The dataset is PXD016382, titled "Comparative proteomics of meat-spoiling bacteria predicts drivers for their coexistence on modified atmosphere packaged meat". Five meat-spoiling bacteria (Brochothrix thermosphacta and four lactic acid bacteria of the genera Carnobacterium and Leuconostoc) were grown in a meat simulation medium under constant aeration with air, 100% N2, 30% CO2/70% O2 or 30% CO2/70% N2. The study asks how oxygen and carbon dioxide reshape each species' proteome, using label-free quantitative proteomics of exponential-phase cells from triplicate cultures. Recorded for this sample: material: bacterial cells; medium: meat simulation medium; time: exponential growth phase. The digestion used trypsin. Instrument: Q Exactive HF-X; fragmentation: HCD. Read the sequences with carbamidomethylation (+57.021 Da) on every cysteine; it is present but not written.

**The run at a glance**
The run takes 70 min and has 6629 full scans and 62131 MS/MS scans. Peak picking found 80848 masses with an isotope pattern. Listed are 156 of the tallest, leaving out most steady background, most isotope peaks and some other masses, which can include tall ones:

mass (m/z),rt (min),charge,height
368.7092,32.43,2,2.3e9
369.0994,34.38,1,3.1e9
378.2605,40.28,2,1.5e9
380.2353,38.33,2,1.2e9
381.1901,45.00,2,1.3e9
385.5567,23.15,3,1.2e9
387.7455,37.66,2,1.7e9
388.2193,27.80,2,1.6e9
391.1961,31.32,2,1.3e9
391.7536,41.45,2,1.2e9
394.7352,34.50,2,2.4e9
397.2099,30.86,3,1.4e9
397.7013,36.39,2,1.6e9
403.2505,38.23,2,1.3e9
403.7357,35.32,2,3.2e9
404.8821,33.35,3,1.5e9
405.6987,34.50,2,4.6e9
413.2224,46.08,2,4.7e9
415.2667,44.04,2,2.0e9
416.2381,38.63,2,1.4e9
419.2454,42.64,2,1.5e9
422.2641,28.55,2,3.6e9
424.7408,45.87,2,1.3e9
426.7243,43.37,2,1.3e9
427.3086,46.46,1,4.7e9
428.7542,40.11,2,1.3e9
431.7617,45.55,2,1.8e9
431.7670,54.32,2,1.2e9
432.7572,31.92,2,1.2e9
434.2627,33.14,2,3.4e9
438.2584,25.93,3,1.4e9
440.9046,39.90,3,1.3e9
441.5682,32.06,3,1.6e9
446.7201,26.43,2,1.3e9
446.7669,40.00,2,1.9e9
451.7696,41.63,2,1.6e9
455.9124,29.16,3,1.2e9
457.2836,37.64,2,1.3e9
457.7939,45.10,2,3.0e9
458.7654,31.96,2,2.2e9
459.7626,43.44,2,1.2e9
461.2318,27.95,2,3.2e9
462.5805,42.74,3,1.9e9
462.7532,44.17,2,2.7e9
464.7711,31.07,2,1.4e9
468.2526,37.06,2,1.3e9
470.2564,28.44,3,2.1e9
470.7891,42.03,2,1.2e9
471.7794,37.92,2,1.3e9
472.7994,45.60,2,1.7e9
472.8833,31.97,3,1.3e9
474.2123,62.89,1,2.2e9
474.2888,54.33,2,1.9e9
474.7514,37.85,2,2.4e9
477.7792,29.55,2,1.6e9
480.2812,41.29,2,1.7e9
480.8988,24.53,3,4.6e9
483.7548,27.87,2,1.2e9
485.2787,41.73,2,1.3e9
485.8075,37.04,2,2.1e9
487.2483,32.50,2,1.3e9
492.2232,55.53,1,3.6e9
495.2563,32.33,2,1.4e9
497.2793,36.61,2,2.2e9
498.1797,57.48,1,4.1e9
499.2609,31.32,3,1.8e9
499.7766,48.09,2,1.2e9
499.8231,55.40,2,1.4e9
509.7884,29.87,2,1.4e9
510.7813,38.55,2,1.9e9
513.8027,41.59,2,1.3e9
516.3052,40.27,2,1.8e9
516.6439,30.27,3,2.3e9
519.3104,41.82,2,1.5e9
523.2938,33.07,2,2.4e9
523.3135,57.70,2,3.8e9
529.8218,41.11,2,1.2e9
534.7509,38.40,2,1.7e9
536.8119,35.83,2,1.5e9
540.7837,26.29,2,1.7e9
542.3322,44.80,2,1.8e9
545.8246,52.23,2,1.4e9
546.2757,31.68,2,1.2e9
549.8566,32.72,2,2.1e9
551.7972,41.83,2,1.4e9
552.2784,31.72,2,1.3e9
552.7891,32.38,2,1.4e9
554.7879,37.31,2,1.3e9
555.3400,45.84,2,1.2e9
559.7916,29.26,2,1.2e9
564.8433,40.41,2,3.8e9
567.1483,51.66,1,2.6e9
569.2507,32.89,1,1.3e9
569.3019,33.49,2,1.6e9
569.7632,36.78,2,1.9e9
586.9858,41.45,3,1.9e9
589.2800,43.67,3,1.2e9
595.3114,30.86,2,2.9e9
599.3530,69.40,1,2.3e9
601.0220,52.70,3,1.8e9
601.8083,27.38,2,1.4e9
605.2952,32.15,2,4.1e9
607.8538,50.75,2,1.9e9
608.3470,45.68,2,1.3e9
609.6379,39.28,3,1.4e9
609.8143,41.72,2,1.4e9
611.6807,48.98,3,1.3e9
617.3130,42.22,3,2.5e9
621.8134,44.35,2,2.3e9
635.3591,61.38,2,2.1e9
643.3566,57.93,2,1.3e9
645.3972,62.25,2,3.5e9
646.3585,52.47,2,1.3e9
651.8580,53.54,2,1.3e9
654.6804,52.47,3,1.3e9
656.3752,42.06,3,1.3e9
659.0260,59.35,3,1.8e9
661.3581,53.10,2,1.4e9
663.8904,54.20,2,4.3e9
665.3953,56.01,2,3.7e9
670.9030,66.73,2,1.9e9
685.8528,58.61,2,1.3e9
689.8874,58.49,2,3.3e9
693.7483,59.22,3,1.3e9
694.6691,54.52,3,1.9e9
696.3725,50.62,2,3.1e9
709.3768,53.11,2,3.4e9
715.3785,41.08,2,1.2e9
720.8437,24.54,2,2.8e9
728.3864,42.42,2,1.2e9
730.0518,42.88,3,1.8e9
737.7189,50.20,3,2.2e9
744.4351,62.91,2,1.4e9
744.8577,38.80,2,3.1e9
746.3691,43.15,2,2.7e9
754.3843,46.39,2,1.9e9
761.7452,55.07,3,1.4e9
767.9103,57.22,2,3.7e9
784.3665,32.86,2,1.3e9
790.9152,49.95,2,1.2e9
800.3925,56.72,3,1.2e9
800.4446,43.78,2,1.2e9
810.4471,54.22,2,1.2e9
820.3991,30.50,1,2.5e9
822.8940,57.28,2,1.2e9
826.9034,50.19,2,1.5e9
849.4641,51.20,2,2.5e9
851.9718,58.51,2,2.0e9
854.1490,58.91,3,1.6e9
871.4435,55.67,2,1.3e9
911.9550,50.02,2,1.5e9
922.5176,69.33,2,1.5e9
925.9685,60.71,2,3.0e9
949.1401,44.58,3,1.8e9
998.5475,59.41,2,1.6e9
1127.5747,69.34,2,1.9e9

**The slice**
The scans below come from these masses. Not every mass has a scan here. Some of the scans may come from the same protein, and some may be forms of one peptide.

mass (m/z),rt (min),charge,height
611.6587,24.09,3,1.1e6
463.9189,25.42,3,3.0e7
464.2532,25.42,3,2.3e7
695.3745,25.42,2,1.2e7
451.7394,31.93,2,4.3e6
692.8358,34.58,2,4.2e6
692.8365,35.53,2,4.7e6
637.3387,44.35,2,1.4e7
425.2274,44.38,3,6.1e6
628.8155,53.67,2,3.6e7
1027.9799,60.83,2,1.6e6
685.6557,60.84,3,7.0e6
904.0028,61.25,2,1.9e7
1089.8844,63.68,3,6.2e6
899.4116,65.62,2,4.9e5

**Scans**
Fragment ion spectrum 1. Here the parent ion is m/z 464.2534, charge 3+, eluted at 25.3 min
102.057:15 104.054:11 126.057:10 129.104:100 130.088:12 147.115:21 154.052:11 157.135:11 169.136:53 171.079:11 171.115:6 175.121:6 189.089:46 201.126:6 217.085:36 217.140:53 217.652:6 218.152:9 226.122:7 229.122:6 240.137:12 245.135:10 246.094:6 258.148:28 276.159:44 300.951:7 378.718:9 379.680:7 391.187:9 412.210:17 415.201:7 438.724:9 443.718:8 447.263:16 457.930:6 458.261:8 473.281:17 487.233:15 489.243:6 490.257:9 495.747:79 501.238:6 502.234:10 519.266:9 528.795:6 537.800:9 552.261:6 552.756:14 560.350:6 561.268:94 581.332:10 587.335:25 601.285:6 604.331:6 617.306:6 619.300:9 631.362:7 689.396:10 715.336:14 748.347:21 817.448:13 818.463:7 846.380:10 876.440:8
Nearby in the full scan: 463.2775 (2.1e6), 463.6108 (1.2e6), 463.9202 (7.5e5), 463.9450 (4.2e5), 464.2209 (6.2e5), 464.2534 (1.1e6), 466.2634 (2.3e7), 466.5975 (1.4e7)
Likeliest peptide: SEVEKQEITQAK isolated at M+1
ID confidence: confident, 99%
Next best: nothing close
Fragment matches: y(1) +K (147.115); y(2) +A (218.152); y(4) +TQ (447.263); y(5) +I (560.350); y(6) +E (689.396); y(7) +Q (817.448); y(8)++ +K (473.281); y(9)++ +E (537.800); y(10)++ +V (587.335); b(2) +SE (217.085); y(1)-H2O (129.104); y(1)-NH3 (130.088); y(2)-NH3 (201.126); y(9)-H2O++ (528.795); a(2) (189.089); imm(E) (102.057)

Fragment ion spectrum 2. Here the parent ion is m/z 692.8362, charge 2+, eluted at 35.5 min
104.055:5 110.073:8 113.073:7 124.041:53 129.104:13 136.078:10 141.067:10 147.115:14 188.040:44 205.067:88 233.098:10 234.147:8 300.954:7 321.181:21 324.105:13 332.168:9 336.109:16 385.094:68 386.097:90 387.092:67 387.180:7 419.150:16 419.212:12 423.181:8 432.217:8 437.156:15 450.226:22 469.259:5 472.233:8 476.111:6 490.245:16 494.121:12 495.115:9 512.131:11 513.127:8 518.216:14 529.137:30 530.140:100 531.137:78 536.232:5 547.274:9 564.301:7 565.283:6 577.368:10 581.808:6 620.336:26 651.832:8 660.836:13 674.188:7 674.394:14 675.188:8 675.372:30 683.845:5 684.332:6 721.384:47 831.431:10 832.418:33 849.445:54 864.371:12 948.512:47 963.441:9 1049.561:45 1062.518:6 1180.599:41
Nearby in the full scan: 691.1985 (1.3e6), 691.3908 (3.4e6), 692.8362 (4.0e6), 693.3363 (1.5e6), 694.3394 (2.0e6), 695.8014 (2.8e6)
Likeliest peptide: GM(+15.99)MTVQTGIESSK
ID confidence: confident, 99%
Next best: nothing close
Fragment matches: y(1) +K (147.115); y(2) +S (234.147); y(3) +S (321.181); y(4) +E (450.226); y(6) +GI (620.336); y(7) +T (721.384); y(8) +Q (849.445); y(9) +V (948.512); y(10) +T (1049.561); y(11) +M (1180.599); b(2) +GM(+15.99) (205.067); b(3) +M (336.109); b(4) +T (437.156); b(5) +V (536.232); y(1)-H2O (129.104); y(4)-H2O (432.217); y(8)-H2O (831.431); y(8)-NH3 (832.418); b(2)-CH4SO (141.067); b(4)-H2O (419.150); b(5)-CH4SO (472.233); b(5)-H2O (518.216); prec-CH4SO++ (660.836); internal-MTV (332.168); imm(M) (104.055)

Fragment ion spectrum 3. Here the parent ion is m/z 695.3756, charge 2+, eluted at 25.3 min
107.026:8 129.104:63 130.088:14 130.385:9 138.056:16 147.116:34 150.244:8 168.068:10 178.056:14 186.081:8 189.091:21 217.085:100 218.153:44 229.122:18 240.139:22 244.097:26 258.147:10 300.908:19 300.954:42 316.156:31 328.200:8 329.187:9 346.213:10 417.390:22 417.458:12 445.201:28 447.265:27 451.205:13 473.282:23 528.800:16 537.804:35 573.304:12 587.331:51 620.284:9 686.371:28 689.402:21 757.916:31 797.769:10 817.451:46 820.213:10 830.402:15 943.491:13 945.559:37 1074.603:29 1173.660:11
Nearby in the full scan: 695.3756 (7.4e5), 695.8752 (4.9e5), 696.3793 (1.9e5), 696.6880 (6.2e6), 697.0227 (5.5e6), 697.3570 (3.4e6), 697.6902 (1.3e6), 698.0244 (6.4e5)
Likeliest peptide: SEVEKQEITQAK
ID confidence: confident, 99%
Next best: nothing close
Fragment matches: y(1) +K (147.116); y(2) +A (218.153); y(3) +Q (346.213); y(4) +T (447.265); y(6) +EI (689.402); y(7) +Q (817.451); y(8) +K (945.559); y(8)++ (473.282); y(9) +E (1074.603); y(9)++ (537.804); y(10) +V (1173.660); y(10)++ (587.331); b(2) +SE (217.085); b(3) +V (316.156); b(4) +E (445.201); b(5) +K (573.304); b(7) +QE (830.402); b(8) +I (943.491); y(1)-H2O (129.104); y(1)-NH3 (130.088); y(3)-H2O (328.200); y(3)-NH3 (329.187); y(9)-H2O++ (528.800); a(2) (189.091); prec-H2O++ (686.371); internal-EV (229.122); internal-EK-H2O (240.139); internal-EK (258.147)

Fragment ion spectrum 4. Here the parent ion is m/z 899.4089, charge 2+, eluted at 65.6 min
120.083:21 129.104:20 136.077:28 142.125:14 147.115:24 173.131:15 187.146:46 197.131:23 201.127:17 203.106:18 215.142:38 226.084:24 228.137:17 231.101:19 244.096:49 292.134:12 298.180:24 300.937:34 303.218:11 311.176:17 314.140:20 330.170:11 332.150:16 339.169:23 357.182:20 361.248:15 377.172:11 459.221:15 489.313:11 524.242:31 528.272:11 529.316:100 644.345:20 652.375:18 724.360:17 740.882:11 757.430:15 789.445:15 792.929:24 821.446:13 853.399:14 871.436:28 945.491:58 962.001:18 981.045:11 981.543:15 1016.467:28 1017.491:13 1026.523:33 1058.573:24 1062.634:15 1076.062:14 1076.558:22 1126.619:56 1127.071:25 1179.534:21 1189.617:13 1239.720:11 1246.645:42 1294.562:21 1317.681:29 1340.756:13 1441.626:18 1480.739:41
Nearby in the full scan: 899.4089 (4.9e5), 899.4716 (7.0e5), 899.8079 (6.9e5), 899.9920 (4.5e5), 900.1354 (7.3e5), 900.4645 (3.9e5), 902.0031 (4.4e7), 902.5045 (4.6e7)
Likeliest peptide: ENLFDYYESIFDDK
ID confidence: confident, 99%
Next best: nothing close
Fragment matches: y(1) +K (147.115); y(3) +DD (377.172); y(4) +F (524.242); y(6) +SI (724.360); y(7) +E (853.399); y(8) +Y (1016.467); y(9) +Y (1179.534); y(10) +D (1294.562); y(11) +F (1441.626); b(2) +EN (244.096); b(3) +L (357.182); y(1)-H2O (129.104); b(2)-H2O (226.084); b(3)-H2O (339.169); internal-ESI (330.170); imm(F) (120.083); imm(Y) (136.077)
Probable second peptide in the scan: LTTETVETDLIYAGMIGMIDPERK, 3+, precursor 899.47. Ions: b(2) (215.142); y(2) (303.218); y(4) (529.316); y(5) (644.345); y(6) (757.430); y(8) (945.491); y(9) (1058.573); y(10) (1189.617); y(11) (1246.645); y(12) (1317.681); y(13) (1480.739)

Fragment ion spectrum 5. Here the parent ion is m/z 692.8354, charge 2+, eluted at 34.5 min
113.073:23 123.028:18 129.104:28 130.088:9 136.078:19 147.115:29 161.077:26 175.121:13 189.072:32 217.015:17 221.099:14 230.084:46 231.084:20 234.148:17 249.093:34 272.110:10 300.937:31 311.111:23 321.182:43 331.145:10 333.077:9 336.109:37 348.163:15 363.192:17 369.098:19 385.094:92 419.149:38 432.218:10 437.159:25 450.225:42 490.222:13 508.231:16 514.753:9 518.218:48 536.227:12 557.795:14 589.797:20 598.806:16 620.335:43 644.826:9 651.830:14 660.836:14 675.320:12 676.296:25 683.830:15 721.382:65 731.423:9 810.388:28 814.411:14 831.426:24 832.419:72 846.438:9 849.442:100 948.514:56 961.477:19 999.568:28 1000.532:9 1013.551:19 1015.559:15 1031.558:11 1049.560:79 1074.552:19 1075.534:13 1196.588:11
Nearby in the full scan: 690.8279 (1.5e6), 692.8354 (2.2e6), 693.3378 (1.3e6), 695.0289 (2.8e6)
Same precursor as scan 2. A modification may sit on another residue here, which would move the fragments between the two sites. The peaks in common include that scan's y(2), y(3), y(4), y(6), y(7), y(8), y(9) and y(10).
Likeliest peptide: GMM(+15.99)TVQTGIESSK
ID confidence: confident, 99%
Next best: nothing close
Fragment matches: y(1) +K (147.115); y(2) +S (234.148); y(3) +S (321.182); y(4) +E (450.225); y(6) +GI (620.335); y(7) +T (721.382); y(8) +Q (849.442); y(9) +V (948.514); y(10) +T (1049.560); y(11)++ +M(+15.99) (598.806); b(2) +GM (189.072); b(3) +M(+15.99) (336.109); b(4) +T (437.159); b(5) +V (536.227); y(1)-H2O (129.104); y(1)-NH3 (130.088); y(4)-H2O (432.218); y(8)-H2O (831.426); y(8)-NH3 (832.419); y(10)-H2O (1031.558); y(11)-H2O++ (589.797); b(3)-CH4SO (272.110); b(4)-H2O (419.149); b(5)-H2O (518.218); a(2) (161.077); a(5) (508.231); prec-CH4SO++ (660.836); prec-H2O++ (683.830); internal-M(+15.99)T-CO (221.099); internal-M(+15.99)T-H2O (231.084); internal-M(+15.99)T (249.093); internal-M(+15.99)TV (348.163)

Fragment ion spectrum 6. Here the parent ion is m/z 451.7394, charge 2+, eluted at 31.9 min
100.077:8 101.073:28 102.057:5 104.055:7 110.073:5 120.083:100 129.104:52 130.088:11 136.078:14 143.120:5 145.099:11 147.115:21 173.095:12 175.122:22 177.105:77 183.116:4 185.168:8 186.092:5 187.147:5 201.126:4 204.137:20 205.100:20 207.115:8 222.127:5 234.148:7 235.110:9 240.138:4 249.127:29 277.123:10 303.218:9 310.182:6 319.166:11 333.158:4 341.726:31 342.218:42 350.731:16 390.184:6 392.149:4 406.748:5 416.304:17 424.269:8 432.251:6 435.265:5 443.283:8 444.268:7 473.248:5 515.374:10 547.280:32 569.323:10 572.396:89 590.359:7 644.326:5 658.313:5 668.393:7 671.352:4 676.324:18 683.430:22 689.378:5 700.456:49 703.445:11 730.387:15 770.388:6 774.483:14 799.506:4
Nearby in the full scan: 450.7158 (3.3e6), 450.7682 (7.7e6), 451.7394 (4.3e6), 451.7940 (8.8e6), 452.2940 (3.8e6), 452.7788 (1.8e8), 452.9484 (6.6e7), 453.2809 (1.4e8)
Likeliest peptide: ATGSIYYK
ID confidence: probable, 90%
Next best: nothing close
Fragment matches: y(1) +K (147.115); y(2) +Y (310.182); y(3) +Y (473.248); y(6) +GSI (730.387); b(2) +AT (173.095); y(1)-H2O (129.104); y(1)-NH3 (130.088); a(2) (145.099); imm(Y) (136.078)

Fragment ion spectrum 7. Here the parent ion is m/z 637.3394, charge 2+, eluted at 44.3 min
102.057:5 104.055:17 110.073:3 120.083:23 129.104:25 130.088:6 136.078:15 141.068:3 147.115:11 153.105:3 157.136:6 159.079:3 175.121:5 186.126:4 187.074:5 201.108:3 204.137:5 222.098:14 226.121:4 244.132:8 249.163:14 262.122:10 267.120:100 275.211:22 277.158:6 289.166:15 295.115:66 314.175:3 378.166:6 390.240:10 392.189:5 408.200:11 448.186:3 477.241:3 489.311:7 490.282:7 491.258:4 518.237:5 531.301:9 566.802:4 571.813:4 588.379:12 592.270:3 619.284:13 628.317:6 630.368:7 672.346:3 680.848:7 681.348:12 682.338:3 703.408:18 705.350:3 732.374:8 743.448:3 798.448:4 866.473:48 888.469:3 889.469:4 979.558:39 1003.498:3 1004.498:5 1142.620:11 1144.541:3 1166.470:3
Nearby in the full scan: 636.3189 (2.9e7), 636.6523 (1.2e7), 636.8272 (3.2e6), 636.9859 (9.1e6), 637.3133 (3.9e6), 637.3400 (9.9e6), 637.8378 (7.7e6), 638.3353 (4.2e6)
Likeliest peptide: MYIYDVVDKK
ID confidence: confident, 99%
Next best: nothing close
Fragment matches: y(1) +K (147.115); y(2) +K (275.211); y(3) +D (390.240); y(4) +V (489.311); y(5) +V (588.379); y(6) +D (703.408); y(7) +Y (866.473); y(8) +I (979.558); y(8)++ (490.282); y(9) +Y (1142.620); y(9)++ (571.813); b(2) +MY (295.115); b(3) +I (408.200); y(1)-H2O (129.104); y(1)-NH3 (130.088); a(2) (267.120); internal-DK (244.132); internal-YI-CO (249.163); internal-YI (277.158); internal-DVV (314.175); internal-IYD (392.189); internal-YDVV (477.241); internal-IYDV (491.258); imm(M) (104.055); imm(Y) (136.078)
Probable second peptide in the scan: ADFNVPMKDGVITNDNR, 3+, precursor 635.98. Ions: y(1) (175.121); b(2) (187.074); y(2) (289.166); b(4) (448.186); y(4) (518.237); y(5) (619.284); y(6) (732.374); y(8) (888.469); y(9) (1003.498)

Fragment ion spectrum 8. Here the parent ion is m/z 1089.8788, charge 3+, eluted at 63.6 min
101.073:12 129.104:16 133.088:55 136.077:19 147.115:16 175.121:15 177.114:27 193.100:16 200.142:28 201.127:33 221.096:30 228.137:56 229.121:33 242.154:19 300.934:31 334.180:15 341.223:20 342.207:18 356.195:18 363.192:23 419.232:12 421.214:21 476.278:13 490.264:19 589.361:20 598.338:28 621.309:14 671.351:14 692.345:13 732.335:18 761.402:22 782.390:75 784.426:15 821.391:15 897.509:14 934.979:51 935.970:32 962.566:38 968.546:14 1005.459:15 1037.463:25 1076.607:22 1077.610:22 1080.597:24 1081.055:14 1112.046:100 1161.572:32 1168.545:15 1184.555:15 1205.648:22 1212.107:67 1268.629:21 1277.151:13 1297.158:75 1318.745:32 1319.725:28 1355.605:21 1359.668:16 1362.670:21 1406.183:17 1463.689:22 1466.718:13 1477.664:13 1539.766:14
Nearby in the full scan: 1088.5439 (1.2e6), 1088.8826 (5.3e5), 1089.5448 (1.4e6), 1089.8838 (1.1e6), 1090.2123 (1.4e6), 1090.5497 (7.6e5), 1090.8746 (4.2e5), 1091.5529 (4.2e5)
Likeliest peptide: VQQVSEIIALQLAEMQEGNFSEEAMNQTK isolated at M+2
ID confidence: probable, 95%
Next best: nothing close
Fragment matches: y(1) +K (147.115); y(4) +NQT (490.264); y(5) +M (621.309); y(6) +A (692.345); y(7) +E (821.391); y(9) +SE (1037.463); y(10) +F (1184.555); y(12) +GN (1355.605); y(24)++ (1362.670); y(25)++ +S (1406.183); b(2) +VQ (228.137); b(3) +Q (356.195); b(6) +VSE (671.351); b(7) +I (784.426); b(8) +I (897.509); b(9) +A (968.546); y(1)-H2O (129.104); a(2) (200.142); imm(Q) (101.073)

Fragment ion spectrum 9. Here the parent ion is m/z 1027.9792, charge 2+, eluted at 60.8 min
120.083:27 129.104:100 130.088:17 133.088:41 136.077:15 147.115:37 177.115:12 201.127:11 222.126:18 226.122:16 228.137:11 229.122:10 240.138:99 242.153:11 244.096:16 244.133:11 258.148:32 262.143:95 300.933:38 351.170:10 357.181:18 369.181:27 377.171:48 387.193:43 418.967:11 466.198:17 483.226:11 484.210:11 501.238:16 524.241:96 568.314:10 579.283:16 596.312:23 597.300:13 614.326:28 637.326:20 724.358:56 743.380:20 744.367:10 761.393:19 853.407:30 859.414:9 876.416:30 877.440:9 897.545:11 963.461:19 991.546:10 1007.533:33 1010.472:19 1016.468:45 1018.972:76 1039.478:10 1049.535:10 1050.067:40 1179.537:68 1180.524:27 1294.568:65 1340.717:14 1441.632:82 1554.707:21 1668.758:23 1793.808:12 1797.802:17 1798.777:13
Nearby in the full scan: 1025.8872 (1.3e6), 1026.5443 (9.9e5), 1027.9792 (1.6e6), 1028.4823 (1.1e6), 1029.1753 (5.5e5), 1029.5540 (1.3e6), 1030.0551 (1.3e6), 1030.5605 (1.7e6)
Relative to scan 4, the neutral mass is about 257.14 Da heavier. Shared peaks include that scan's y(3), y(4), y(6), y(7), y(8), y(9), y(10) and y(11). Moved by the same mass: scan 4's b(2) to 501.238 (b(4) here), b(3) to 614.326 (b(5) here).
Likeliest peptide: EKENLFDYYESIFDDK
ID confidence: confident, 99%
Next best: nothing close
Fragment matches: y(1) +K (147.115); y(2) +D (262.143); y(3) +D (377.171); y(4) +F (524.241); y(5) +I (637.326); y(6) +S (724.358); y(7) +E (853.407); y(8) +Y (1016.468); y(9) +Y (1179.537); y(10) +D (1294.568); y(11) +F (1441.632); y(12) +L (1554.707); y(13) +N (1668.758); y(14) +E (1797.802); y(15)++ +K (963.461); b(2) +EK (258.148); b(3) +E (387.193); b(4) +N (501.238); b(5) +L (614.326); b(6) +F (761.393); b(7) +D (876.416); b(8) +Y (1039.478); b(14) (1793.808); y(1)-H2O (129.104); y(1)-NH3 (130.088); y(2)-H2O (244.133); b(2)-H2O (240.138); b(3)-H2O (369.181); b(4)-H2O (483.226); b(4)-NH3 (484.210); b(5)-H2O (596.312); b(5)-NH3 (597.300); b(6)-H2O (743.380); b(6)-NH3 (744.367); prec-H2O++ (1018.972); internal-SI (201.127); internal-NL (228.137); internal-EN (244.096); internal-ENL (357.181); imm(F) (120.083); imm(Y) (136.077)

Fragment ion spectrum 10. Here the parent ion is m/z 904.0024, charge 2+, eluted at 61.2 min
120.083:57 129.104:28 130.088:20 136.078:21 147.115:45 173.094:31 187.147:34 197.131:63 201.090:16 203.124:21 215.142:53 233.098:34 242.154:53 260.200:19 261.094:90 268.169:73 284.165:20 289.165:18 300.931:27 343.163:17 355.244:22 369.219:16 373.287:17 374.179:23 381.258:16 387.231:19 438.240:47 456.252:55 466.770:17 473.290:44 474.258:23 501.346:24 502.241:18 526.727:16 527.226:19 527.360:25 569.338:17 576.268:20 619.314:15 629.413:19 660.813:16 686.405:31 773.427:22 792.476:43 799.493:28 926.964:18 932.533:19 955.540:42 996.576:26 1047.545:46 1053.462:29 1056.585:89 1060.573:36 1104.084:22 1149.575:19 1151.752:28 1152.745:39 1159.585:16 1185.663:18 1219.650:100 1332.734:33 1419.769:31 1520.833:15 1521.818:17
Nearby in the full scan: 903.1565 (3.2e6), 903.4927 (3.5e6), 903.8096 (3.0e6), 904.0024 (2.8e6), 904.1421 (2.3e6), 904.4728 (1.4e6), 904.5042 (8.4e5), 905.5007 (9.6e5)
Likeliest peptide: ITATSLYTYYQQLIK isolated at M+1
ID confidence: confident, 99%
Next best: nothing close
Fragment matches: y(1) +K (147.115); y(2) +I (260.200); y(3) +L (373.287); y(4) +Q (501.346); y(5) +Q (629.413); y(6) +Y (792.476); y(7) +Y (955.540); y(8) +T (1056.585); y(9) +Y (1219.650); y(10) +L (1332.734); y(11) +S (1419.769); y(12) +T (1520.833); b(2) +IT (215.142); b(4) +AT (387.231); b(5) +S (474.258); y(1)-H2O (129.104); y(1)-NH3 (130.088); b(2)-H2O (197.131); b(3)-H2O (268.169); b(4)-H2O (369.219); b(5)-H2O (456.252); b(6)-H2O (569.338); b(10)-H2O (1159.585); a(2) (187.147); internal-TA (173.094); internal-QL (242.154); imm(Y) (136.078)

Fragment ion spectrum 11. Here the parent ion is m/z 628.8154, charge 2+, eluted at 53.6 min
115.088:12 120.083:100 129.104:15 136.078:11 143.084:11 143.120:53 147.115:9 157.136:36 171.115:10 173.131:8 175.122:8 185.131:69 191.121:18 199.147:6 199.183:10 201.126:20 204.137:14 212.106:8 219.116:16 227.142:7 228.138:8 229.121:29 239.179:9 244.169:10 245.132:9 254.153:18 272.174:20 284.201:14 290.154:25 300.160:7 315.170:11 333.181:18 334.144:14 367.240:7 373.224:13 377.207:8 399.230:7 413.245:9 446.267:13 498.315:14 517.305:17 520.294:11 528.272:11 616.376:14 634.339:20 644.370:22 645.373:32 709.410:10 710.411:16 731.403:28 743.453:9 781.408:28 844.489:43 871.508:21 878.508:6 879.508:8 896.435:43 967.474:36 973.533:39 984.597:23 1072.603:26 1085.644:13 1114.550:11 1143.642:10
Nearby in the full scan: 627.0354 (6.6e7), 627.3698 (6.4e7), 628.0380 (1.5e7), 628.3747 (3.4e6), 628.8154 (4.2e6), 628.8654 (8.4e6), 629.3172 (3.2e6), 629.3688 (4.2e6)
Likeliest peptide: AAFADFNFTPR
ID confidence: confident, 99%
Next best: nothing close
Fragment matches: y(1) +R (175.122); y(2) +P (272.174); y(3) +T (373.224); y(4) +F (520.294); y(5) +N (634.339); y(6) +F (781.408); y(7) +D (896.435); y(8) +A (967.474); y(9) +F (1114.550); b(2) +AA (143.084); b(3) +F (290.154); a(2) (115.088); internal-FAD (334.144); imm(F) (120.083)
Probable second peptide in the scan: LAVELDVAIEGK, 2+, precursor 628.86. Ions: y(1) (147.115); b(2) (185.131); y(2) (204.137); b(3) (284.201); y(3) (333.181); b(4) (413.245); y(4) (446.267); y(5) (517.305); y(6) (616.376); y(7) (731.403); y(8) (844.489); y(9) (973.533); y(10) (1072.603); y(11) (1143.642)

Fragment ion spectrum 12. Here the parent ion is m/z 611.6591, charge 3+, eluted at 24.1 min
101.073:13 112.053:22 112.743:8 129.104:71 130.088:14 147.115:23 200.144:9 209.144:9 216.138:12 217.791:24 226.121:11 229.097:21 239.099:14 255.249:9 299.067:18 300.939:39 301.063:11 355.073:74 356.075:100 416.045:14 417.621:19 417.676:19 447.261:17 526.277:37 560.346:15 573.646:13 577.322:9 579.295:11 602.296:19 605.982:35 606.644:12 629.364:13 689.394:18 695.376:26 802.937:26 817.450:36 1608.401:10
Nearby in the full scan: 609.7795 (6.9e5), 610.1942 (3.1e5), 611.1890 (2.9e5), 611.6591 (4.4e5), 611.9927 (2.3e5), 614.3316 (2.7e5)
Relative to scan 3, the neutral mass is about 443.22 Da heavier. Recurring here: scan 3's y(1), y(4), y(6) and y(7).
Likeliest peptide: NNSKSEVEKQEITQAK
ID confidence: probable, 90%
Next best: nothing close
Fragment matches: y(1) +K (147.115); y(4) +TQA (447.261); y(5) +I (560.346); y(6) +E (689.394); y(7) +Q (817.450); y(12)++ (695.376); y(14)++ +SK (802.937); y(15)+++ +N (573.646); b(2) +NN (229.097); y(1)-H2O (129.104); y(1)-NH3 (130.088); y(2)-H2O (200.144); prec-NH3+++ (605.982); imm(Q) (101.073)

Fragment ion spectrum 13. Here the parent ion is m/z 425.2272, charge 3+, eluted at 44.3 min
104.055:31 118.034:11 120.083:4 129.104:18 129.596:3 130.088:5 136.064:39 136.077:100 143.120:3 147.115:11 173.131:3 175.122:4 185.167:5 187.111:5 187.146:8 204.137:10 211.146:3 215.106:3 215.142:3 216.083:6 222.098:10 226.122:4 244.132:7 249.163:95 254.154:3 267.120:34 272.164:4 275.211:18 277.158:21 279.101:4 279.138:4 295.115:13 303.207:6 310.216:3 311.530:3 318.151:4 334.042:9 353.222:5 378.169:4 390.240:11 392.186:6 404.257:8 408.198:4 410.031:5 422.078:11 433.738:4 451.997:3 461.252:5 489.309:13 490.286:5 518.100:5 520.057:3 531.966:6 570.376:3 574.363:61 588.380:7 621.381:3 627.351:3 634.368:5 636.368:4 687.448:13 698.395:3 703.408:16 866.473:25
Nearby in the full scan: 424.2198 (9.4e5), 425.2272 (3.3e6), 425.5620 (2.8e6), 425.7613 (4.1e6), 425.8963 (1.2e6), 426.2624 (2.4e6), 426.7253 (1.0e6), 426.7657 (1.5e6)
Same neutral mass as scan 7, at another charge and at about the same time. Shared peaks include scan 7's y(1), y(2), y(3), y(4), y(5), y(6), y(7) and y(8)++.
Likeliest peptide: MYIYDVVDKK
ID confidence: confident, 99%
Next best: nothing close
Fragment matches: y(1) +K (147.115); y(2) +K (275.211); y(3) +D (390.240); y(4) +V (489.309); y(5) +V (588.380); y(6) +D (703.408); y(7) +Y (866.473); y(7)++ (433.738); y(8)++ +I (490.286); b(2) +MY (295.115); b(3) +I (408.198); y(1)-H2O (129.104); y(1)-NH3 (130.088); y(2)-NH3++ (129.596); y(3)-NH3++ (187.111); a(2) (267.120); internal-DV (215.106); internal-DK (244.132); internal-YI-CO (249.163); internal-YI (277.158); internal-YD (279.101); internal-YDV (378.169); internal-IYD (392.186); imm(M) (104.055); imm(Y) (136.077)

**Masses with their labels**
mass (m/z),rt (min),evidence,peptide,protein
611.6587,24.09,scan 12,NNSKSEVEKQEITQAK,Pitrilysin family protein (A0AAW9K1V1)
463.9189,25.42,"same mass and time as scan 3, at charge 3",SEVEKQEITQAK,Pitrilysin family protein (A0AAW9K1V1)
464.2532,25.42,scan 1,SEVEKQEITQAK isolated at M+1,Pitrilysin family protein (A0AAW9K1V1)
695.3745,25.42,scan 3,SEVEKQEITQAK,Pitrilysin family protein (A0AAW9K1V1)
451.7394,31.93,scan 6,ATGSIYYK,Pitrilysin family protein (A0AAW9K1V1)
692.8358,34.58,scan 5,GMM(+15.99)TVQTGIESSK,Pitrilysin family protein (A0AAW9K1V1)
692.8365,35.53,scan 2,GM(+15.99)MTVQTGIESSK,Pitrilysin family protein (A0AAW9K1V1)
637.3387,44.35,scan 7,MYIYDVVDKK,Pitrilysin family protein (A0AAW9K1V1)
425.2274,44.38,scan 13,MYIYDVVDKK,Pitrilysin family protein (A0AAW9K1V1)
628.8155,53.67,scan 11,AAFADFNFTPR,Pitrilysin family protein (A0AAW9K1V1)
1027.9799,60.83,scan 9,EKENLFDYYESIFDDK,Pitrilysin family protein (A0AAW9K1V1)
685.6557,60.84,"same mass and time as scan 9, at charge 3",EKENLFDYYESIFDDK,Pitrilysin family protein (A0AAW9K1V1)
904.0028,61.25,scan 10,ITATSLYTYYQQLIK isolated at M+1,Pitrilysin family protein (A0AAW9K1V1)
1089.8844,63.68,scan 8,VQQVSEIIALQLAEMQEGNFSEEAMNQTK isolated at M+2,Pitrilysin family protein (A0AAW9K1V1)
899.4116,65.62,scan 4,ENLFDYYESIFDDK,Pitrilysin family protein (A0AAW9K1V1)

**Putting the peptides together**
- Scans 1, 2, 3, 4, 5, 6, 7, 8, 9, 10, 11, 12 and 13: 10 peptides of Pitrilysin family protein (RAK27_06505, A0AAW9K1V1). These scans cover residues 133-148, 180-194, 213-223, 226-233, 238-253, 310-351 and 372-381 of its 418 residues.